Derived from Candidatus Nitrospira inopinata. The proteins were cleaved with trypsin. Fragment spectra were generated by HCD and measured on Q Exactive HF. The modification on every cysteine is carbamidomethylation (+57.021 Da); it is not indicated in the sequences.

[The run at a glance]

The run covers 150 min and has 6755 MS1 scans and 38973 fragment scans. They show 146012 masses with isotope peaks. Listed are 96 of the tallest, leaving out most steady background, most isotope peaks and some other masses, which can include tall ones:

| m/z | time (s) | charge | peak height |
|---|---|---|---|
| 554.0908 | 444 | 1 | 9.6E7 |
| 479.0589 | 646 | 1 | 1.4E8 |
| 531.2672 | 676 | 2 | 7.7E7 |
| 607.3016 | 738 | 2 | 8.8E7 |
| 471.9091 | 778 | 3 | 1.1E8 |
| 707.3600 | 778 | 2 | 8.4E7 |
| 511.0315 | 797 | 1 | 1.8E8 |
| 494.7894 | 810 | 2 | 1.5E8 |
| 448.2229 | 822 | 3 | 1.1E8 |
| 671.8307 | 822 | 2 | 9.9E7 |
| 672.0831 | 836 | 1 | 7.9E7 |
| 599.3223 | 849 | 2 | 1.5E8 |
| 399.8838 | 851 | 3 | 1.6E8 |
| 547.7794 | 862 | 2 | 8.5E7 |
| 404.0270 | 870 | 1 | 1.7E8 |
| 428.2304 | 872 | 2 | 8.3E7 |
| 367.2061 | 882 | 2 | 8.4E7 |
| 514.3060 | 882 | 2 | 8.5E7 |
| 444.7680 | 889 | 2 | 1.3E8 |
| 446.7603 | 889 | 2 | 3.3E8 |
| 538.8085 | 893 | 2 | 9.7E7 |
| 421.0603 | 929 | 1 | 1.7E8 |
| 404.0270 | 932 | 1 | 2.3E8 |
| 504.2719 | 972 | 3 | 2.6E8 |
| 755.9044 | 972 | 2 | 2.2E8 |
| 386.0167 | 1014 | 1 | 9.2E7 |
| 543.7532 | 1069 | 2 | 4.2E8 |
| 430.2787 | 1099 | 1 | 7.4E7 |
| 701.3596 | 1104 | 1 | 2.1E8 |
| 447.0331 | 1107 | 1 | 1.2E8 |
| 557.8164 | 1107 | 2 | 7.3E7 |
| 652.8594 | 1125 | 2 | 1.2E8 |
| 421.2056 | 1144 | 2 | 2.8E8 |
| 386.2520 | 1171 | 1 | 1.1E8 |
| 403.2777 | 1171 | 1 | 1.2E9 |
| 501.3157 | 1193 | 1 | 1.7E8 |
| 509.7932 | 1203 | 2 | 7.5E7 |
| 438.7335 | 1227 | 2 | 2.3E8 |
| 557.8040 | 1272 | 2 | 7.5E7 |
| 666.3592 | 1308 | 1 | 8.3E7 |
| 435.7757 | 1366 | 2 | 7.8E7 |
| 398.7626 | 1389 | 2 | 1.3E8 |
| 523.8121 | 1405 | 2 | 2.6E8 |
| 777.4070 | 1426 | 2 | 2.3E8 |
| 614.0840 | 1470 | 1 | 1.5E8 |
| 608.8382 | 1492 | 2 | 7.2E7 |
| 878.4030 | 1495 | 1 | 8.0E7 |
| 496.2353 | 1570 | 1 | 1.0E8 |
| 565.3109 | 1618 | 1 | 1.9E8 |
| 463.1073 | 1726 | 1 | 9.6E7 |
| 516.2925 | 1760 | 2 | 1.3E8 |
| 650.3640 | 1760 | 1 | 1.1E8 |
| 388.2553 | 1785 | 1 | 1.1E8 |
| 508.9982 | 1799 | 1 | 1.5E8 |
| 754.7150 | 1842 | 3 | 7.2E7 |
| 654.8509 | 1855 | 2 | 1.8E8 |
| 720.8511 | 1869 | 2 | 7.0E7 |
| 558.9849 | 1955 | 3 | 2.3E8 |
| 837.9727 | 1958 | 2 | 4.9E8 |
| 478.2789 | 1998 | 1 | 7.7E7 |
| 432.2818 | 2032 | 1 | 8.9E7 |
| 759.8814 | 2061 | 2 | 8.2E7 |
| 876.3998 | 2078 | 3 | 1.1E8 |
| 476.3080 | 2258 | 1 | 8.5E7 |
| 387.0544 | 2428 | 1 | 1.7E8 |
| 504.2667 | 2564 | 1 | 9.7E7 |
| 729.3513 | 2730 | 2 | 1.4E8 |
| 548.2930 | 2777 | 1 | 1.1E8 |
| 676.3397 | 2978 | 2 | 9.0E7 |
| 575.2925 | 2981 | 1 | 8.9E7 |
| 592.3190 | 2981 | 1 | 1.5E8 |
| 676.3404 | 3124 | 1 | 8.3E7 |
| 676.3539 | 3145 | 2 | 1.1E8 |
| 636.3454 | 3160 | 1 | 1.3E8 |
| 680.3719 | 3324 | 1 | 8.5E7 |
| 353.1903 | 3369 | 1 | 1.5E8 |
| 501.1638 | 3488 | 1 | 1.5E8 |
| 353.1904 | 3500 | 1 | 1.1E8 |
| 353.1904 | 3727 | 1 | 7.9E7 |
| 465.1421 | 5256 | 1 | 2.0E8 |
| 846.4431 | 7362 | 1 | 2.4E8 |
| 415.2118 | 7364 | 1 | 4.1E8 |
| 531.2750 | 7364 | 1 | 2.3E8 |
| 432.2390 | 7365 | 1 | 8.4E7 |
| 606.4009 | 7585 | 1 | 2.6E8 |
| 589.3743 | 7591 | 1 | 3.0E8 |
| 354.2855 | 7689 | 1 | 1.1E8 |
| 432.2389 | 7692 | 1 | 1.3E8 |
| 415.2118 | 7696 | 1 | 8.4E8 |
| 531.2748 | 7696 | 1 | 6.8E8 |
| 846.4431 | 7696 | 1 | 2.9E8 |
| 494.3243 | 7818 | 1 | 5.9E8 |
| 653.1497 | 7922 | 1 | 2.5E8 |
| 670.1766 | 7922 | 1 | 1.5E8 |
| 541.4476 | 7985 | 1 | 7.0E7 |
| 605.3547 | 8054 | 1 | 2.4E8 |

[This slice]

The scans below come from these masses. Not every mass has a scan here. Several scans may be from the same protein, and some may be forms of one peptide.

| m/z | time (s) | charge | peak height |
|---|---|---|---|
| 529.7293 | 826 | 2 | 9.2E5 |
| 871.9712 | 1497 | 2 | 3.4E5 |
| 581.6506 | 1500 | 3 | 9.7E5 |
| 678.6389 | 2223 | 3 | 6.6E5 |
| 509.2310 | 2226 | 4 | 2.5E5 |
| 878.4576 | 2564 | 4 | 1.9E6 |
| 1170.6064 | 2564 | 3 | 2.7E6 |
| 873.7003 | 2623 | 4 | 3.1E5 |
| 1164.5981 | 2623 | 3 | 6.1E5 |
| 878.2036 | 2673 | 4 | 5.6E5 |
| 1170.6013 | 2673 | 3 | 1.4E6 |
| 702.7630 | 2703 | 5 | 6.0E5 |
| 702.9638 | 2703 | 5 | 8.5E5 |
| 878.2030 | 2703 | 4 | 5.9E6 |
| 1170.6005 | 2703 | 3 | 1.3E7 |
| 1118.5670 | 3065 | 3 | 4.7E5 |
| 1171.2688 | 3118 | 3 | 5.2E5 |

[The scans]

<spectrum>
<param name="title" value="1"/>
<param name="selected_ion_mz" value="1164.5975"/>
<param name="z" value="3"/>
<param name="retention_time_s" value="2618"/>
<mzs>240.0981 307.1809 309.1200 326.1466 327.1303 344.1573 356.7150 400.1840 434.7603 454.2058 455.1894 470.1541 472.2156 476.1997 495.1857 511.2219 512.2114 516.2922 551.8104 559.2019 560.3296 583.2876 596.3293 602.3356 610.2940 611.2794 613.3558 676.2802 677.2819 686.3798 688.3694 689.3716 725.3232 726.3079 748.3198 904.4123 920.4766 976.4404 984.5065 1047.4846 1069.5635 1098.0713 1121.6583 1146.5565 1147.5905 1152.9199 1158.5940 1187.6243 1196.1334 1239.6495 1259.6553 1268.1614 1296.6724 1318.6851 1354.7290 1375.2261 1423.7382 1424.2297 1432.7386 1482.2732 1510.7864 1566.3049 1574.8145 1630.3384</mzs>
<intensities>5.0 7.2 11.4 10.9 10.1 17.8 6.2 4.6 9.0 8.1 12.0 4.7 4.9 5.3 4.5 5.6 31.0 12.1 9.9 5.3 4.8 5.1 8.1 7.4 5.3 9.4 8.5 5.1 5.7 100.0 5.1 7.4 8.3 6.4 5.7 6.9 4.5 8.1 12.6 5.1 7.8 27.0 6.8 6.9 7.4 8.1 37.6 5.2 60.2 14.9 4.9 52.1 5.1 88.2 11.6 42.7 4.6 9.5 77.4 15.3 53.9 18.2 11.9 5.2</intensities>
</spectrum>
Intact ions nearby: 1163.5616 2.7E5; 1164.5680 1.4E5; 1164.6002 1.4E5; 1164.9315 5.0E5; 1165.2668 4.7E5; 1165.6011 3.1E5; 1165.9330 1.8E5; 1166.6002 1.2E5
Explained peaks: 307.1809 y5++; 309.1200 b3-H2O; 326.1466 internal-SQQ-H2O; 327.1303 b3; 344.1573 internal-SQQ; 356.7150 y6++; 400.1840 internal-QGVD; 434.7603 y8++; 455.1894 b4; 495.1857 b5-NH3; 512.2114 b5; 551.8104 y10++; 583.2876 a6; 596.3293 y5-NH3; 602.3356 y11++; 611.2794 b6; 613.3558 y5; 686.3798 y13++; 726.3079 b7; 920.4766 y18-NH3++; 984.5065 y19-NH3++; 1069.5635 y21-NH3++; 1098.0713 y22-NH3++; 1158.5940 precursor-H2O+++; 1196.1334 y24-NH3++; 1239.6495 y25-NH3++; 1268.1614 y26-NH3++; 1318.6851 y27-NH3++; 1354.7290 y13-NH3; 1375.2261 y28-NH3++; 1432.7386 y29-NH3++; 1482.2732 y30-NH3++; 1510.7864 y31-NH3++; 1574.8145 y32-NH3++
Putative peptide: [-17.0265]-QSQQGVDITGSPVGGIQNGNSIPATAYGVVPANRR (0.90)
Source protein: Putative Iron(III) dicitrate transport protein FecA (NITINOP_1884, A0A0S4KUJ1, Candidatus Nitrospira)

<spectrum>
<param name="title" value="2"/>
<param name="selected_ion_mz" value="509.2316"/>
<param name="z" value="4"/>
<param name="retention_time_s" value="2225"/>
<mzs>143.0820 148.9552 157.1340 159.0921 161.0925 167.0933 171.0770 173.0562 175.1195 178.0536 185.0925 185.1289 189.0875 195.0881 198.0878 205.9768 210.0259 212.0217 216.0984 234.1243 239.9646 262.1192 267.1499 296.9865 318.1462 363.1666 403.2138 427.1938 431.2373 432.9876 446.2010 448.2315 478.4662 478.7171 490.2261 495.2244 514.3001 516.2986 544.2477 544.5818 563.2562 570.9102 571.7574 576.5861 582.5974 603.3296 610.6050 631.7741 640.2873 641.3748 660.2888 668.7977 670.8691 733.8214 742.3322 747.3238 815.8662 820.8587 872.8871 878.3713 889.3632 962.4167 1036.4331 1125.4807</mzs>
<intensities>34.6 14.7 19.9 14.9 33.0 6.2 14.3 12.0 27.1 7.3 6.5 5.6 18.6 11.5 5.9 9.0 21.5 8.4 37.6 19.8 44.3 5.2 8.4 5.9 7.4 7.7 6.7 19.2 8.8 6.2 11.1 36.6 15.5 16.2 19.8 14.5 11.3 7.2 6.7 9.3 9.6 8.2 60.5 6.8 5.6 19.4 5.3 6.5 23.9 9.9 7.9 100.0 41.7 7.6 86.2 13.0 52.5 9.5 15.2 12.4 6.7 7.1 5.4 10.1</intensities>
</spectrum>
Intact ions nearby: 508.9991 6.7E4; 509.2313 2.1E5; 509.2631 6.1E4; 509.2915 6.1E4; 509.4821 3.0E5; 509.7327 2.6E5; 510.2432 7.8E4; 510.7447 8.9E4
Explained peaks: 159.0921 immonium W; 161.0925 a2; 167.0933 internal-GH-CO; 171.0770 b2-H2O; 175.1195 y1; 189.0875 b2; 195.0881 internal-GH; 198.0878 internal-TN-H2O; 216.0984 internal-TN; 234.1243 internal-NF-CO; 262.1192 internal-NF; 363.1666 internal-TNF; 427.1938 y9+++; 446.2010 y10+++; 448.2315 y3; 490.2261 y7++; 495.2244 y11+++; 544.2477 y12+++; 544.5818 y12+++ isotope; 563.2562 y4; 571.7574 y8++; 631.7741 y9-NH3++; 640.2873 y9++; 660.2888 y10-NH3++; 668.7977 y10++; 733.8214 y11-NH3++; 742.3322 y11++; 815.8662 y12++; 872.8871 y13++; 878.3713 b14-NH3++; 962.4167 y7-NH3; 1125.4807 y8-NH3
Putative peptide: STTNFFGHYMERDWSR (0.99)
Source protein: Putative Iron(III) dicitrate transport protein FecA (NITINOP_1884, A0A0S4KUJ1, Candidatus Nitrospira)

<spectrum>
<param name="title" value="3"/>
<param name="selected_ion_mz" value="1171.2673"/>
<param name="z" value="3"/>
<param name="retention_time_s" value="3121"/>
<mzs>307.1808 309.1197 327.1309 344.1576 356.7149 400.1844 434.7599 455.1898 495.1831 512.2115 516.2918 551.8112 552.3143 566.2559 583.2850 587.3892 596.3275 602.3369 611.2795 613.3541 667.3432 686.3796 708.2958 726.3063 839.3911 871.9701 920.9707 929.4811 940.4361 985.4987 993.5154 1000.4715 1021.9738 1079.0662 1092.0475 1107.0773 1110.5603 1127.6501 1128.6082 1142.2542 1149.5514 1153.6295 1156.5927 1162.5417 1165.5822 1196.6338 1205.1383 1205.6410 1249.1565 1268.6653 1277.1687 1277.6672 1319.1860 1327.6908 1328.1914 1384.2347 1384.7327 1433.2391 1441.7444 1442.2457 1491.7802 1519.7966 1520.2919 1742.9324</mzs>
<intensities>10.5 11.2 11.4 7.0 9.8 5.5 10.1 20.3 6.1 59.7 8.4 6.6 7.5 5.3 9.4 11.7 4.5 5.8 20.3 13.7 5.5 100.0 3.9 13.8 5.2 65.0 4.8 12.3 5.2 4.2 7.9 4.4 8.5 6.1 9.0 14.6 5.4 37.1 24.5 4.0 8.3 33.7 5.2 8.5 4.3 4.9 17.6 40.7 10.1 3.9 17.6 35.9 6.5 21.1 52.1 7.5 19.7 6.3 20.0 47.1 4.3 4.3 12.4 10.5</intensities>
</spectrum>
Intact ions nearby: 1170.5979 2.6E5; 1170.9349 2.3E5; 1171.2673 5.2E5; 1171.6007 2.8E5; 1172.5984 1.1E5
Explained peaks: 307.1808 y5++; 327.1309 b3-NH3; 344.1576 b3; 356.7149 y6++; 400.1844 internal-QGVD; 434.7599 y8++; 455.1898 b4-NH3; 512.2115 b5-NH3; 551.8112 y10++; 552.3143 internal-PVGGIQ; 596.3275 y5-NH3; 602.3369 y11++; 611.2795 b6-NH3; 613.3541 y5; 686.3796 y13++; 726.3063 b7-NH3; 839.3911 b8-NH3; 871.9701 y17++; 920.9707 y18-NH3++; 929.4811 y18++; 940.4361 b9-NH3; 993.5154 y19++; 1107.0773 y22++; 1196.6338 y24-NH3++; 1205.1383 y24++; 1205.6410 y24++ isotope; 1277.1687 y26++; 1277.6672 y26++ isotope; 1319.1860 y27-NH3++; 1327.6908 y27++; 1328.1914 y27++ isotope; 1384.2347 y28++; 1384.7327 y28++ isotope; 1433.2391 y29-NH3++; 1441.7444 y29++; 1442.2457 y29++ isotope; 1519.7966 y31++; 1520.2919 y31++ isotope; 1742.9324 y17
Putative peptide: QSQQGVDITGSPVGGIQN[+0.9840]GNSIPATAYGVVPANRR isolated at M+2 (0.90)
Source protein: Putative Iron(III) dicitrate transport protein FecA (NITINOP_1884, A0A0S4KUJ1, Candidatus Nitrospira)

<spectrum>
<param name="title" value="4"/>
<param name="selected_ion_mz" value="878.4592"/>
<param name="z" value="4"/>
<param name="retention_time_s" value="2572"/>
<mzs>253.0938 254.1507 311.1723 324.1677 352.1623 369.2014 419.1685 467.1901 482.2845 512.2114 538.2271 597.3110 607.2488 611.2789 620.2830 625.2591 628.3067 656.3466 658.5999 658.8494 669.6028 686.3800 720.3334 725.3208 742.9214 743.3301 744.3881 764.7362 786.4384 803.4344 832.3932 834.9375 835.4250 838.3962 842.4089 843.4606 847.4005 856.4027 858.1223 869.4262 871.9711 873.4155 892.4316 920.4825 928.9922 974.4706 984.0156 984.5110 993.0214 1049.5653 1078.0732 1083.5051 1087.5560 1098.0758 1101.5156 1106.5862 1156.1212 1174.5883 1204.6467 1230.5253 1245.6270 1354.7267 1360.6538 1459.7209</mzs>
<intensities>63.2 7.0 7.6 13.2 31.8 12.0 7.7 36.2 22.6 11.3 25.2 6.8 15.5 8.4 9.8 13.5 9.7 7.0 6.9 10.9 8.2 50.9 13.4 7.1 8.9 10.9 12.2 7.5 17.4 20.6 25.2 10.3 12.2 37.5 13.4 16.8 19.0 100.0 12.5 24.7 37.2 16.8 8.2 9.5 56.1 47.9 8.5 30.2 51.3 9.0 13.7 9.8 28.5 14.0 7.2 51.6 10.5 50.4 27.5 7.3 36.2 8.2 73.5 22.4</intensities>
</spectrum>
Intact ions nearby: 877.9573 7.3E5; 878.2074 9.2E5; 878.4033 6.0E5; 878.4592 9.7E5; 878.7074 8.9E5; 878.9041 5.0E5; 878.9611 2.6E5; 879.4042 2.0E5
Explained peaks: 254.1507 internal-PVG; 311.1723 internal-PVGG; 512.2114 b5-NH3; 611.2789 b6-NH3; 628.3067 b6; 686.3800 y13++; 725.3208 b7-H2O; 742.9214 y14++; 743.3301 b7; 786.4384 y15++; 803.4344 y24+++; 843.4606 y16++; 871.9711 y17++; 920.4825 y18-NH3++; 928.9922 y18++; 984.0156 y19-H2O++; 984.5110 y19-NH3++; 993.0214 y19++; 1049.5653 y20++; 1078.0732 y21++; 1083.5051 b11-H2O; 1098.0758 y22-NH3++; 1101.5156 b11; 1106.5862 y22++; 1156.1212 y23++; 1204.6467 y24++; 1354.7267 y13-NH3
Putative peptide: QSQQGVDITGSPVGGIQNGNSIPATAYGVVPANRR isolated at M+2 (0.90)
Source protein: Putative Iron(III) dicitrate transport protein FecA (NITINOP_1884, A0A0S4KUJ1, Candidatus Nitrospira)

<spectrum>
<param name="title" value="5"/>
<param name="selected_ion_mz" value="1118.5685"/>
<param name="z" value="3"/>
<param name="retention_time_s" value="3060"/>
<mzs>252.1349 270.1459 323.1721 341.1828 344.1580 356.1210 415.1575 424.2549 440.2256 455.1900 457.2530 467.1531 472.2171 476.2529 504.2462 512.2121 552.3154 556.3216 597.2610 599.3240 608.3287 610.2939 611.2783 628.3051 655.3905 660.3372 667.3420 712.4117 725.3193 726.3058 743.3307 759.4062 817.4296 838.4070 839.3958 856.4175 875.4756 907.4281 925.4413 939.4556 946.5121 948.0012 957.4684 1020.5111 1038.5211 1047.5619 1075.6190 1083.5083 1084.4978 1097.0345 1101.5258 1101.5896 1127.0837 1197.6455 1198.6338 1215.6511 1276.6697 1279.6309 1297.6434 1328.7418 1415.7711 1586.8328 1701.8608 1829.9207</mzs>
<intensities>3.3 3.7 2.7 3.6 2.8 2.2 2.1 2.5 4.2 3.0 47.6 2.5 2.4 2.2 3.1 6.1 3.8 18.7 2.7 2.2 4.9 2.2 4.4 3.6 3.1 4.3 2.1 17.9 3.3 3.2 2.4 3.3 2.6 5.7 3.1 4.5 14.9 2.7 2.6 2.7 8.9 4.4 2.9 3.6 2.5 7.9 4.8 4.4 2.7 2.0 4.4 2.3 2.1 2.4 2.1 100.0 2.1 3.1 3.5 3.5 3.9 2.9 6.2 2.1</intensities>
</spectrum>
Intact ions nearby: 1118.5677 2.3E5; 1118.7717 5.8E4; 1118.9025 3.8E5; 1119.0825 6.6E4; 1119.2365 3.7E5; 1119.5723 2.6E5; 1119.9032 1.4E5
Explained peaks: 252.1349 internal-PAT-H2O; 270.1459 internal-PAT; 341.1828 internal-GSPV; 344.1580 b3; 415.1575 internal-QN[+0.9840]GN; 424.2549 internal-PVGGI; 440.2256 y4-NH3; 455.1900 b4-NH3; 457.2530 y4; 472.2171 b4; 504.2462 internal-PATAY; 512.2121 b5-NH3; 552.3154 internal-PVGGIQ; 556.3216 y5; 599.3240 y12-H2O++; 608.3287 y12++; 610.2939 b6-H2O; 611.2783 b6-NH3; 628.3051 b6; 655.3905 y6; 712.4117 y7; 725.3193 b7-H2O; 726.3058 b7-NH3; 743.3307 b7; 838.4070 b8-H2O; 839.3958 b8-NH3; 856.4175 b8; 875.4756 y8; 939.4556 b9-H2O; 946.5121 y9; 957.4684 b9; 1020.5111 y21-NH3++; 1047.5619 y10; 1083.5083 b11-H2O; 1084.4978 b11-NH3; 1101.5258 b11; 1127.0837 y23++; 1197.6455 y12-H2O; 1198.6338 y12-NH3; 1215.6511 y12; 1279.6309 b13-H2O; 1297.6434 b13; 1328.7418 y13; 1415.7711 y14; 1586.8328 y16; 1701.8608 y17; 1829.9207 y18
Putative peptide: QSQQGVDITGSPVGGIQN[+0.9840]GNSIPATAYGVVPANR (0.90)
Source protein: Putative Iron(III) dicitrate transport protein FecA (NITINOP_1884, A0A0S4KUJ1, Candidatus Nitrospira)

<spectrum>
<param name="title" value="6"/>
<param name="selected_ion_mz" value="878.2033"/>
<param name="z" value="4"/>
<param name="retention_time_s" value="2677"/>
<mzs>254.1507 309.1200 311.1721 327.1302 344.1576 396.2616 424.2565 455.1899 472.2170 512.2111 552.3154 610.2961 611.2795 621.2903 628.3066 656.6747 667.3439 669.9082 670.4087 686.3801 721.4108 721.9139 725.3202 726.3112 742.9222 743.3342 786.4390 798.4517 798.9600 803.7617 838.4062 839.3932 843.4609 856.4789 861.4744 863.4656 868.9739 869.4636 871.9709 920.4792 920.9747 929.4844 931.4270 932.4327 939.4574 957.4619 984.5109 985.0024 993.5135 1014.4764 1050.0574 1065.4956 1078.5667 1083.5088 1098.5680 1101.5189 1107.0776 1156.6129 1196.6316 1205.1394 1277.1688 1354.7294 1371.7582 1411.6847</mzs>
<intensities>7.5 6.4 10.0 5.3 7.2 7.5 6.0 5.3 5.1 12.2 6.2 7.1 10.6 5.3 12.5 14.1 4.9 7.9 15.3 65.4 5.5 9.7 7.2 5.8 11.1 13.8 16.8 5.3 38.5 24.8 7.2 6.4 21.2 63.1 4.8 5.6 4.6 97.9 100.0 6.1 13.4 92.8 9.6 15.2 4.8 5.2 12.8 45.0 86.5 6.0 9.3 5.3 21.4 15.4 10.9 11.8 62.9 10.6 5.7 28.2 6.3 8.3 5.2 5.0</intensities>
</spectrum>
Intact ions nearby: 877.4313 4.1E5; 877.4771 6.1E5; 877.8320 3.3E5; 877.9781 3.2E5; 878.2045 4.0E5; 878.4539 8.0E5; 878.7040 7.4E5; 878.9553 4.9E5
Compared with scan 5, the neutral mass is about 156.10 Da heavier. Recurring here: that scan's b3, b4, b6, b7, b9 and b11. Moved by the same mass, divided by the ion's charge: scan 5's y12 to 1371.7582 (y13 here), y12++ to 686.3801 (y13++ here), y23++ to 1205.1394 (y24++ here).
Explained peaks: 254.1507 internal-PVG; 311.1721 internal-PVGG; 327.1302 b3-NH3; 344.1576 b3; 424.2565 internal-PVGGI; 455.1899 b4-NH3; 472.2170 b4; 512.2111 b5-NH3; 552.3154 internal-PVGGIQ; 610.2961 b6-H2O; 611.2795 b6-NH3; 628.3066 b6; 686.3801 y13++; 725.3202 b7-H2O; 726.3112 b7-NH3; 742.9222 y14++; 743.3342 b7; 786.4390 y15++; 803.7617 y24+++; 838.4062 b8-H2O; 839.3932 b8-NH3; 843.4609 y16++; 863.4656 y17-NH3++; 871.9709 y17++; 920.4792 y18-H2O++; 920.9747 y18-NH3++; 929.4844 y18++; 939.4574 b9-H2O; 957.4619 b9; 984.5109 y19-H2O++; 985.0024 y19-NH3++; 993.5135 y19++; 1050.0574 y20++; 1078.5667 y21++; 1083.5088 b11-H2O; 1098.5680 y22-NH3++; 1101.5189 b11; 1107.0776 y22++; 1156.6129 y23++; 1196.6316 y24-NH3++; 1205.1394 y24++; 1277.1688 y26++; 1354.7294 y13-NH3; 1371.7582 y13; 1411.6847 b15
Putative peptide: QSQQGVDITGSPVGGIQN[+0.9840]GNSIPATAYGVVPANRR (0.99)
Source protein: Putative Iron(III) dicitrate transport protein FecA (NITINOP_1884, A0A0S4KUJ1, Candidatus Nitrospira)

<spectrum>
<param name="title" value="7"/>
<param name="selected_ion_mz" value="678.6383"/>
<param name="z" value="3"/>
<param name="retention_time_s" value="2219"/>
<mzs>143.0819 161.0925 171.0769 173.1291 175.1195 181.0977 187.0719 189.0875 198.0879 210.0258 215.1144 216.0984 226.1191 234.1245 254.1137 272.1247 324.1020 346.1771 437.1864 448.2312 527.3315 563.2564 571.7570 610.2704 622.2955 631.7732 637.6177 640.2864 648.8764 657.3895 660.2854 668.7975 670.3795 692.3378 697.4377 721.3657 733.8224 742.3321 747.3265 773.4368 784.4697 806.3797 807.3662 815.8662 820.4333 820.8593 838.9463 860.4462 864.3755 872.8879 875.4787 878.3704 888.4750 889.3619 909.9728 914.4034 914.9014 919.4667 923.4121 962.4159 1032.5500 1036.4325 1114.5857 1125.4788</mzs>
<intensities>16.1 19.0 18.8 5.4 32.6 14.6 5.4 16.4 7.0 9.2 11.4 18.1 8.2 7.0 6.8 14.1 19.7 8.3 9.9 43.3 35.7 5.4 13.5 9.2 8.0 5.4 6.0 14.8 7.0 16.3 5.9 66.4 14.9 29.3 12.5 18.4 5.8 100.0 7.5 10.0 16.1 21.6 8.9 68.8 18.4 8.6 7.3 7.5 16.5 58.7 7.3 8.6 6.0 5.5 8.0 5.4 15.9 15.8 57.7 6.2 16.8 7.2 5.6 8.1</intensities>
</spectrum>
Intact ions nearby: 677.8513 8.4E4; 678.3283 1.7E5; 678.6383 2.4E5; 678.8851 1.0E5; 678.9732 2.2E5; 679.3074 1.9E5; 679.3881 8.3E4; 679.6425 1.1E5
Same neutral mass as scan 2, at another charge and at about the same time. The peaks in common include scan 2's y3, y4, y8++, y9++, y10++, y11++, y12++ and y13++.
Explained peaks: 161.0925 a2; 171.0769 b2-H2O; 175.1195 y1; 189.0875 b2; 198.0879 internal-TN-H2O; 216.0984 internal-TN; 272.1247 b3-H2O; 448.2312 y3; 563.2564 y4; 571.7570 y8++; 631.7732 y9-NH3++; 640.2864 y9++; 660.2854 y10-NH3++; 668.7975 y10++; 733.8224 y11-NH3++; 742.3321 y11++; 815.8662 y12++; 864.3755 y13-NH3++; 872.8879 y13++; 878.3704 b14-NH3++; 914.4034 y14-H2O++; 914.9014 y14-NH3++; 923.4121 y14++; 962.4159 y7-NH3; 1125.4788 y8-NH3
Putative peptide: STTNFFGHYMERDWSR (0.99)
Source protein: Putative Iron(III) dicitrate transport protein FecA (NITINOP_1884, A0A0S4KUJ1, Candidatus Nitrospira)

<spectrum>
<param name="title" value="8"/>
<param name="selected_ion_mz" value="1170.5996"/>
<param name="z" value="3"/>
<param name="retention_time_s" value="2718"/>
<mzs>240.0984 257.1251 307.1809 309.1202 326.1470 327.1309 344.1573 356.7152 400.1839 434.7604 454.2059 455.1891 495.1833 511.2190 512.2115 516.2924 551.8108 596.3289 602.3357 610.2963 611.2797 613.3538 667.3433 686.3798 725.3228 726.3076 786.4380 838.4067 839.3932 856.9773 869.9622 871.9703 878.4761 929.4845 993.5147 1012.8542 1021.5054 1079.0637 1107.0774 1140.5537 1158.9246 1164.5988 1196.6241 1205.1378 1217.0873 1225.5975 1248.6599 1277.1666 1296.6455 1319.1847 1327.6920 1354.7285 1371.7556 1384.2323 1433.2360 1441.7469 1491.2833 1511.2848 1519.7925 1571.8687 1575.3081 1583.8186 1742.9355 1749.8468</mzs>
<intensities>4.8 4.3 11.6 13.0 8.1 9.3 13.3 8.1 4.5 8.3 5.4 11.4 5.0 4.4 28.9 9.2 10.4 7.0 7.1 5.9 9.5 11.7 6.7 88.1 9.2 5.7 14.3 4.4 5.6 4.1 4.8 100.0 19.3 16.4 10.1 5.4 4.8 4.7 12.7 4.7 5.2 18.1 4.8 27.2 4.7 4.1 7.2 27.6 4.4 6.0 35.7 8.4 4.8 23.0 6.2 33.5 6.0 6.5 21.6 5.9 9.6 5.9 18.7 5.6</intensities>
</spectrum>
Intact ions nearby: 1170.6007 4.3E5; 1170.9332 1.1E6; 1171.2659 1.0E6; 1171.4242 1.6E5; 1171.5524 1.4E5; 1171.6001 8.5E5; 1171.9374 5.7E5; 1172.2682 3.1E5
The same neutral mass as scan 6, in a different charge state. The peaks in common include that scan's y13++, y15++, y17++, y18++, y19++, y22++, y24++ and y26++.
Explained peaks: 257.1251 internal-QQ; 307.1809 y5++; 326.1470 b3-H2O; 327.1309 b3-NH3; 344.1573 b3; 356.7152 y6++; 400.1839 internal-QGVD; 434.7604 y8++; 454.2059 b4-H2O; 455.1891 b4-NH3; 512.2115 b5-NH3; 551.8108 y10++; 596.3289 y5-NH3; 602.3357 y11++; 610.2963 b6-H2O; 611.2797 b6-NH3; 613.3538 y5; 686.3798 y13++; 725.3228 b7-H2O; 726.3076 b7-NH3; 786.4380 y15++; 838.4067 b8-H2O; 839.3932 b8-NH3; 871.9703 y17++; 929.4845 y18++; 993.5147 y19++; 1107.0774 y22++; 1164.5988 precursor-H2O+++; 1196.6241 y24-NH3++; 1205.1378 y24++; 1248.6599 y25++; 1277.1666 y26++; 1319.1847 y27-NH3++; 1327.6920 y27++; 1354.7285 y13-NH3; 1371.7556 y13; 1384.2323 y28++; 1433.2360 y29-NH3++; 1441.7469 y29++; 1491.2833 y30++; 1511.2848 y31-NH3++; 1519.7925 y31++; 1571.8687 y15; 1575.3081 y32-NH3++; 1583.8186 y32++; 1742.9355 y17; 1749.8468 b18-H2O
Putative peptide: QSQQGVDITGSPVGGIQN[+0.9840]GNSIPATAYGVVPANRR (0.98)
Source protein: Putative Iron(III) dicitrate transport protein FecA (NITINOP_1884, A0A0S4KUJ1, Candidatus Nitrospira)

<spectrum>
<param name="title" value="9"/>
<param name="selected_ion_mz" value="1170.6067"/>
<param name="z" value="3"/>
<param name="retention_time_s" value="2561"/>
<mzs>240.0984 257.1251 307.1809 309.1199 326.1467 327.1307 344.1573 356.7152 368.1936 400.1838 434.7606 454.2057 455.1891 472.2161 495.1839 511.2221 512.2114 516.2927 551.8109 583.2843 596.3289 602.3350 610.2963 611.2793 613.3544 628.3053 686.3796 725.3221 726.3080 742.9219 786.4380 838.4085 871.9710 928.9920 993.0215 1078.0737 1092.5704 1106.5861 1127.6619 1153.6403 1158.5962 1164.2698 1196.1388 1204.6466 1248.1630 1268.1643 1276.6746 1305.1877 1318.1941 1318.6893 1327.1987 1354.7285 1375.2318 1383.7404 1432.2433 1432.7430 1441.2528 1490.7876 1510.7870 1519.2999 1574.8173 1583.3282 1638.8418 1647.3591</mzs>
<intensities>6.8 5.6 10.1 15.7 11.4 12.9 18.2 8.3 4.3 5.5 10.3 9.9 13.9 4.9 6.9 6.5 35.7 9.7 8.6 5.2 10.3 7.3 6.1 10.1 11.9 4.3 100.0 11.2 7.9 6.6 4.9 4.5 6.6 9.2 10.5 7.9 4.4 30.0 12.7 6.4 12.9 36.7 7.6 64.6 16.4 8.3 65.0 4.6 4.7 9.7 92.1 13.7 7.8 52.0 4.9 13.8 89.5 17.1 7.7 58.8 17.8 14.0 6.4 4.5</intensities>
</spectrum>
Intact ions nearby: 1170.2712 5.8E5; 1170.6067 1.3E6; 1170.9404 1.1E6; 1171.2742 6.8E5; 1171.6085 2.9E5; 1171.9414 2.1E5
Explained peaks: 257.1251 internal-QQ; 307.1809 y5++; 326.1467 b3-H2O; 327.1307 b3-NH3; 344.1573 b3; 356.7152 y6++; 400.1838 internal-QGVD; 434.7606 y8++; 454.2057 b4-H2O; 455.1891 b4-NH3; 472.2161 b4; 511.2221 b5-H2O; 512.2114 b5-NH3; 551.8109 y10++; 596.3289 y5-NH3; 602.3350 y11++; 610.2963 b6-H2O; 611.2793 b6-NH3; 613.3544 y5; 628.3053 b6; 686.3796 y13++; 725.3221 b7-H2O; 726.3080 b7-NH3; 742.9219 y14++; 786.4380 y15++; 838.4085 b8-H2O; 871.9710 y17++; 928.9920 y18++; 993.0215 y19++; 1078.0737 y21++; 1106.5861 y22++; 1164.2698 precursor-H2O+++; 1196.1388 y24-NH3++; 1204.6466 y24++; 1248.1630 y25++; 1268.1643 y26-NH3++; 1276.6746 y26++; 1318.1941 y27-H2O++; 1318.6893 y27-NH3++; 1327.1987 y27++; 1354.7285 y13-NH3; 1375.2318 y28-NH3++; 1383.7404 y28++; 1432.2433 y29-H2O++; 1432.7430 y29-NH3++; 1441.2528 y29++; 1490.7876 y30++; 1510.7870 y31-NH3++; 1519.2999 y31++; 1574.8173 y32-NH3++; 1583.3282 y32++; 1638.8418 y33-NH3++; 1647.3591 y33++
Putative peptide: QSQQGVDITGSPVGGIQNGNSIPATAYGVVPANRR isolated at M+1 (0.99)
Source protein: Putative Iron(III) dicitrate transport protein FecA (NITINOP_1884, A0A0S4KUJ1, Candidatus Nitrospira)

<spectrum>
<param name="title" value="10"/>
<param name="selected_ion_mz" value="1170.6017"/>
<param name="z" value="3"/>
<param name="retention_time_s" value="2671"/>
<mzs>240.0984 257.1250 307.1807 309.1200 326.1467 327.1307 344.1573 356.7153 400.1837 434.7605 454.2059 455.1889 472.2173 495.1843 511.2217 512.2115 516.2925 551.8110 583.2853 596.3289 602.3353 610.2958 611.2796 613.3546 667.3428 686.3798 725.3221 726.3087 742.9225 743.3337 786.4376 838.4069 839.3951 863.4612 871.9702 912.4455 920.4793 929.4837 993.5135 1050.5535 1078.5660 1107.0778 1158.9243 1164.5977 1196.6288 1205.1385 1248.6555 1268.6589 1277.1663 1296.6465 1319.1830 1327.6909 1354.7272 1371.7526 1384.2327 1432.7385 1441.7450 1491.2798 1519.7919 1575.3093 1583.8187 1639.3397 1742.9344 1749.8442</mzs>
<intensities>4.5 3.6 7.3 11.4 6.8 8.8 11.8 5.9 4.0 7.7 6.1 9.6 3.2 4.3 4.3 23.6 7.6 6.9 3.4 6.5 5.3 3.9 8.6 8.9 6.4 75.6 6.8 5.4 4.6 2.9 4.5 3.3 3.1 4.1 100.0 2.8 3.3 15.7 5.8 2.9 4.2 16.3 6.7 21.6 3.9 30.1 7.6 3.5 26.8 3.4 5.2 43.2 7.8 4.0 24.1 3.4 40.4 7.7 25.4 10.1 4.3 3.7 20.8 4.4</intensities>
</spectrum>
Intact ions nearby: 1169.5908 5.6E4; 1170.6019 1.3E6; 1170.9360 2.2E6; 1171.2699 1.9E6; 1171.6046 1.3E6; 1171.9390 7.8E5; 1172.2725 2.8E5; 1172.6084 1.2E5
Same neutral mass as scan 6, at another charge and at about the same time. The peaks in common include scan 6's y15++, y17++, y18++, y19++, y21++, y22++, y24++ and y26++.
Explained peaks: 257.1250 internal-QQ; 307.1807 y5++; 326.1467 b3-H2O; 327.1307 b3-NH3; 344.1573 b3; 356.7153 y6++; 400.1837 internal-QGVD; 434.7605 y8++; 454.2059 b4-H2O; 455.1889 b4-NH3; 472.2173 b4; 512.2115 b5-NH3; 551.8110 y10++; 596.3289 y5-NH3; 602.3353 y11++; 610.2958 b6-H2O; 611.2796 b6-NH3; 613.3546 y5; 686.3798 y13++; 725.3221 b7-H2O; 726.3087 b7-NH3; 742.9225 y14++; 743.3337 b7; 786.4376 y15++; 838.4069 b8-H2O; 839.3951 b8-NH3; 863.4612 y17-NH3++; 871.9702 y17++; 920.4793 y18-H2O++; 929.4837 y18++; 993.5135 y19++; 1078.5660 y21++; 1107.0778 y22++; 1164.5977 precursor-H2O+++; 1196.6288 y24-NH3++; 1205.1385 y24++; 1248.6555 y25++; 1268.6589 y26-NH3++; 1277.1663 y26++; 1319.1830 y27-NH3++; 1327.6909 y27++; 1354.7272 y13-NH3; 1371.7526 y13; 1384.2327 y28++; 1432.7385 y29-H2O++; 1441.7450 y29++; 1491.2798 y30++; 1519.7919 y31++; 1575.3093 y32-NH3++; 1583.8187 y32++; 1639.3397 y33-NH3++; 1742.9344 y17; 1749.8442 b18-H2O
Putative peptide: QSQQGVDITGSPVGGIQN[+0.9840]GNSIPATAYGVVPANRR (0.98)
Source protein: Putative Iron(III) dicitrate transport protein FecA (NITINOP_1884, A0A0S4KUJ1, Candidatus Nitrospira)

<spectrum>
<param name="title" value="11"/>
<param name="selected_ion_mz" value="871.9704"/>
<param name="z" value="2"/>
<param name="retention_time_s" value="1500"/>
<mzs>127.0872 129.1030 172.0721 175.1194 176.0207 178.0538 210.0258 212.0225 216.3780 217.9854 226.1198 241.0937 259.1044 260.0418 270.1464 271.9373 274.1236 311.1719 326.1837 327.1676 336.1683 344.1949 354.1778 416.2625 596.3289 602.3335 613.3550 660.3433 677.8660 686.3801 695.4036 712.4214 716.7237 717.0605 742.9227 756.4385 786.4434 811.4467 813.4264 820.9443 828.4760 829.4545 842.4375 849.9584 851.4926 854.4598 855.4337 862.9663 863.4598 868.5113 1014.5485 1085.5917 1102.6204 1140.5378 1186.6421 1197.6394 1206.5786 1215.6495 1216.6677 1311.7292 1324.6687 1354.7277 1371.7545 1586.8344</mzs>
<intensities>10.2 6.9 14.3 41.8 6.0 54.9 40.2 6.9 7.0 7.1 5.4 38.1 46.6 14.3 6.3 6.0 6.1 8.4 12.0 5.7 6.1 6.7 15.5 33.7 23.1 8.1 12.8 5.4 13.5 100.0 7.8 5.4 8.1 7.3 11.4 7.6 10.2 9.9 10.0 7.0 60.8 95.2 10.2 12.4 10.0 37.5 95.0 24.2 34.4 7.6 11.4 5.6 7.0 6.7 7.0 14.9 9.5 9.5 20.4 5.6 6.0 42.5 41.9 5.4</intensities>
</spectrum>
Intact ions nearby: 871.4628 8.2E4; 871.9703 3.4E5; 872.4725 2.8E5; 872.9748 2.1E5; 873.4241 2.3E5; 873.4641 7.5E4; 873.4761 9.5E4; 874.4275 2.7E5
Against scan 1, this peptide measures about 1748.84 Da lighter. The peaks in common include scan 1's y5, y11++ and y13++.
Explained peaks: 172.0721 b2; 175.1194 y1; 241.0937 b3-H2O; 259.1044 b3; 270.1464 internal-PAT; 354.1778 b4-H2O; 596.3289 y5-NH3; 602.3335 y11++; 613.3550 y5; 677.8660 y13-NH3++; 686.3801 y13++; 695.4036 y6-NH3; 712.4214 y6; 742.9227 y14++; 786.4434 y15++; 851.4926 y8-NH3; 862.9663 precursor-H2O++; 863.4598 precursor-NH3++; 868.5113 y8; 1014.5485 y9-NH3; 1085.5917 y10-NH3; 1102.6204 y10; 1186.6421 y11-NH3; 1354.7277 y13-NH3; 1371.7545 y13
Putative peptide: GNSIPATAYGVVPANRR (0.99)
Source protein: Putative Iron(III) dicitrate transport protein FecA (NITINOP_1884, A0A0S4KUJ1, Candidatus Nitrospira)

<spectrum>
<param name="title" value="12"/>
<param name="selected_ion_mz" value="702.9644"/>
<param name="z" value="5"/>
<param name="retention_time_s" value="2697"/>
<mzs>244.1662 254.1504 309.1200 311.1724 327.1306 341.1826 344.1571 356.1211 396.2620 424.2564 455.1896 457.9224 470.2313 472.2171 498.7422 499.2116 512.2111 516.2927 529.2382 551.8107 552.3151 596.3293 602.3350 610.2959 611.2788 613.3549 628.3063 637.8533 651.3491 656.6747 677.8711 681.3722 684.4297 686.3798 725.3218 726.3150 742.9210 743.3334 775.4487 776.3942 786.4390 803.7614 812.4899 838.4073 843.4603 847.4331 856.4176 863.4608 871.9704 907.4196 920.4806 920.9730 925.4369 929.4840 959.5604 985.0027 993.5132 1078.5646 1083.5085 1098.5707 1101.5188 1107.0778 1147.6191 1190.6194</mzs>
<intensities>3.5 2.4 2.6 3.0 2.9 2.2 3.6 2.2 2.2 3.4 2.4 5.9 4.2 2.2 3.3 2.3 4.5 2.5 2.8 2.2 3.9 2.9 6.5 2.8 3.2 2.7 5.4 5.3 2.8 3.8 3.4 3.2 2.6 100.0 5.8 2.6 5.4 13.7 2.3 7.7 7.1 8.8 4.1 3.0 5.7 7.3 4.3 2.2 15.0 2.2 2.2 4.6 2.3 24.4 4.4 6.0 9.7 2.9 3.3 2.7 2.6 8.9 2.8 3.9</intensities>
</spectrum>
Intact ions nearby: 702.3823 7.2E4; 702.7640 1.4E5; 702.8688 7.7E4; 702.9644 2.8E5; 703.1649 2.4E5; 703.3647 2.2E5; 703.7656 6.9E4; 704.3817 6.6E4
Explained peaks: 254.1504 internal-PVG; 311.1724 internal-PVGG; 327.1306 b3-NH3; 341.1826 internal-GSPV; 344.1571 b3; 424.2564 internal-PVGGI; 455.1896 b4-NH3; 457.9224 y13+++; 472.2171 b4; 512.2111 b5-NH3; 529.2382 b5; 551.8107 y10++; 552.3151 internal-PVGGIQ; 596.3293 y5-NH3; 602.3350 y11++; 610.2959 b6-H2O; 611.2788 b6-NH3; 613.3549 y5; 628.3063 b6; 637.8533 y12++; 677.8711 y13-NH3++; 686.3798 y13++; 725.3218 b7-H2O; 742.9210 y14++; 743.3334 b7; 786.4390 y15++; 803.7614 y24+++; 838.4073 b8-H2O; 843.4603 y16++; 856.4176 b8; 863.4608 y17-NH3++; 871.9704 y17++; 920.4806 y18-H2O++; 920.9730 y18-NH3++; 929.4840 y18++; 985.0027 y19-NH3++; 993.5132 y19++; 1078.5646 y21++; 1083.5085 b11-H2O; 1098.5707 y22-NH3++; 1101.5188 b11; 1107.0778 y22++
Putative peptide: QSQQGVDITGSPVGGIQN[+0.9840]GNSIPATAYGVVPANRR isolated at M+1 (0.90)
Source protein: Putative Iron(III) dicitrate transport protein FecA (NITINOP_1884, A0A0S4KUJ1, Candidatus Nitrospira)

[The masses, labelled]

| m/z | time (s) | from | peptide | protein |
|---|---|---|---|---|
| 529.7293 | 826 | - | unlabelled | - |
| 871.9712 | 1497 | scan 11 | GNSIPATAYGVVPANRR | Putative Iron(III) dicitrate transport protein FecA (A0A0S4KUJ1) |
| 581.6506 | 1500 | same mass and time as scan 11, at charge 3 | GNSIPATAYGVVPANRR | Putative Iron(III) dicitrate transport protein FecA (A0A0S4KUJ1) |
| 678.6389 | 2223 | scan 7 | STTNFFGHYMERDWSR | Putative Iron(III) dicitrate transport protein FecA (A0A0S4KUJ1) |
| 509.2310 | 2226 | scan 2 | STTNFFGHYMERDWSR | Putative Iron(III) dicitrate transport protein FecA (A0A0S4KUJ1) |
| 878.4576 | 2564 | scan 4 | QSQQGVDITGSPVGGIQNGNSIPATAYGVVPANRR isolated at M+2 | Putative Iron(III) dicitrate transport protein FecA (A0A0S4KUJ1) |
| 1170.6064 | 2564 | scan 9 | QSQQGVDITGSPVGGIQNGNSIPATAYGVVPANRR isolated at M+1 | Putative Iron(III) dicitrate transport protein FecA (A0A0S4KUJ1) |
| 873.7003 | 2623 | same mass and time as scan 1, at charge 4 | [-17.0265]-QSQQGVDITGSPVGGIQNGNSIPATAYGVVPANRR | Putative Iron(III) dicitrate transport protein FecA (A0A0S4KUJ1) |
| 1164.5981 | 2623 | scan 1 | [-17.0265]-QSQQGVDITGSPVGGIQNGNSIPATAYGVVPANRR | Putative Iron(III) dicitrate transport protein FecA (A0A0S4KUJ1) |
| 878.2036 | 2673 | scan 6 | QSQQGVDITGSPVGGIQN[+0.9840]GNSIPATAYGVVPANRR | Putative Iron(III) dicitrate transport protein FecA (A0A0S4KUJ1) |
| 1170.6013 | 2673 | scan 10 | QSQQGVDITGSPVGGIQN[+0.9840]GNSIPATAYGVVPANRR | Putative Iron(III) dicitrate transport protein FecA (A0A0S4KUJ1) |
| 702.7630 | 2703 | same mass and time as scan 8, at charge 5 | QSQQGVDITGSPVGGIQN[+0.9840]GNSIPATAYGVVPANRR | Putative Iron(III) dicitrate transport protein FecA (A0A0S4KUJ1) |
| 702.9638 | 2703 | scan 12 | QSQQGVDITGSPVGGIQN[+0.9840]GNSIPATAYGVVPANRR isolated at M+1 | Putative Iron(III) dicitrate transport protein FecA (A0A0S4KUJ1) |
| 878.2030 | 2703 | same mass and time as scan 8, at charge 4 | QSQQGVDITGSPVGGIQN[+0.9840]GNSIPATAYGVVPANRR | Putative Iron(III) dicitrate transport protein FecA (A0A0S4KUJ1) |
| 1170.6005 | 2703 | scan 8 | QSQQGVDITGSPVGGIQN[+0.9840]GNSIPATAYGVVPANRR | Putative Iron(III) dicitrate transport protein FecA (A0A0S4KUJ1) |
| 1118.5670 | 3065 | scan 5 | QSQQGVDITGSPVGGIQN[+0.9840]GNSIPATAYGVVPANR | Putative Iron(III) dicitrate transport protein FecA (A0A0S4KUJ1) |
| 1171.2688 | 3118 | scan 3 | QSQQGVDITGSPVGGIQN[+0.9840]GNSIPATAYGVVPANRR isolated at M+2 | Putative Iron(III) dicitrate transport protein FecA (A0A0S4KUJ1) |

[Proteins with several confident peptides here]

- Scans 1, 2, 3, 4, 5, 6, 7, 8, 9, 10, 11 and 12: 4 peptides of Putative Iron(III) dicitrate transport protein FecA (NITINOP_1884, A0A0S4KUJ1, Candidatus Nitrospira). These scans cover residues 335-385 of its 790 residues.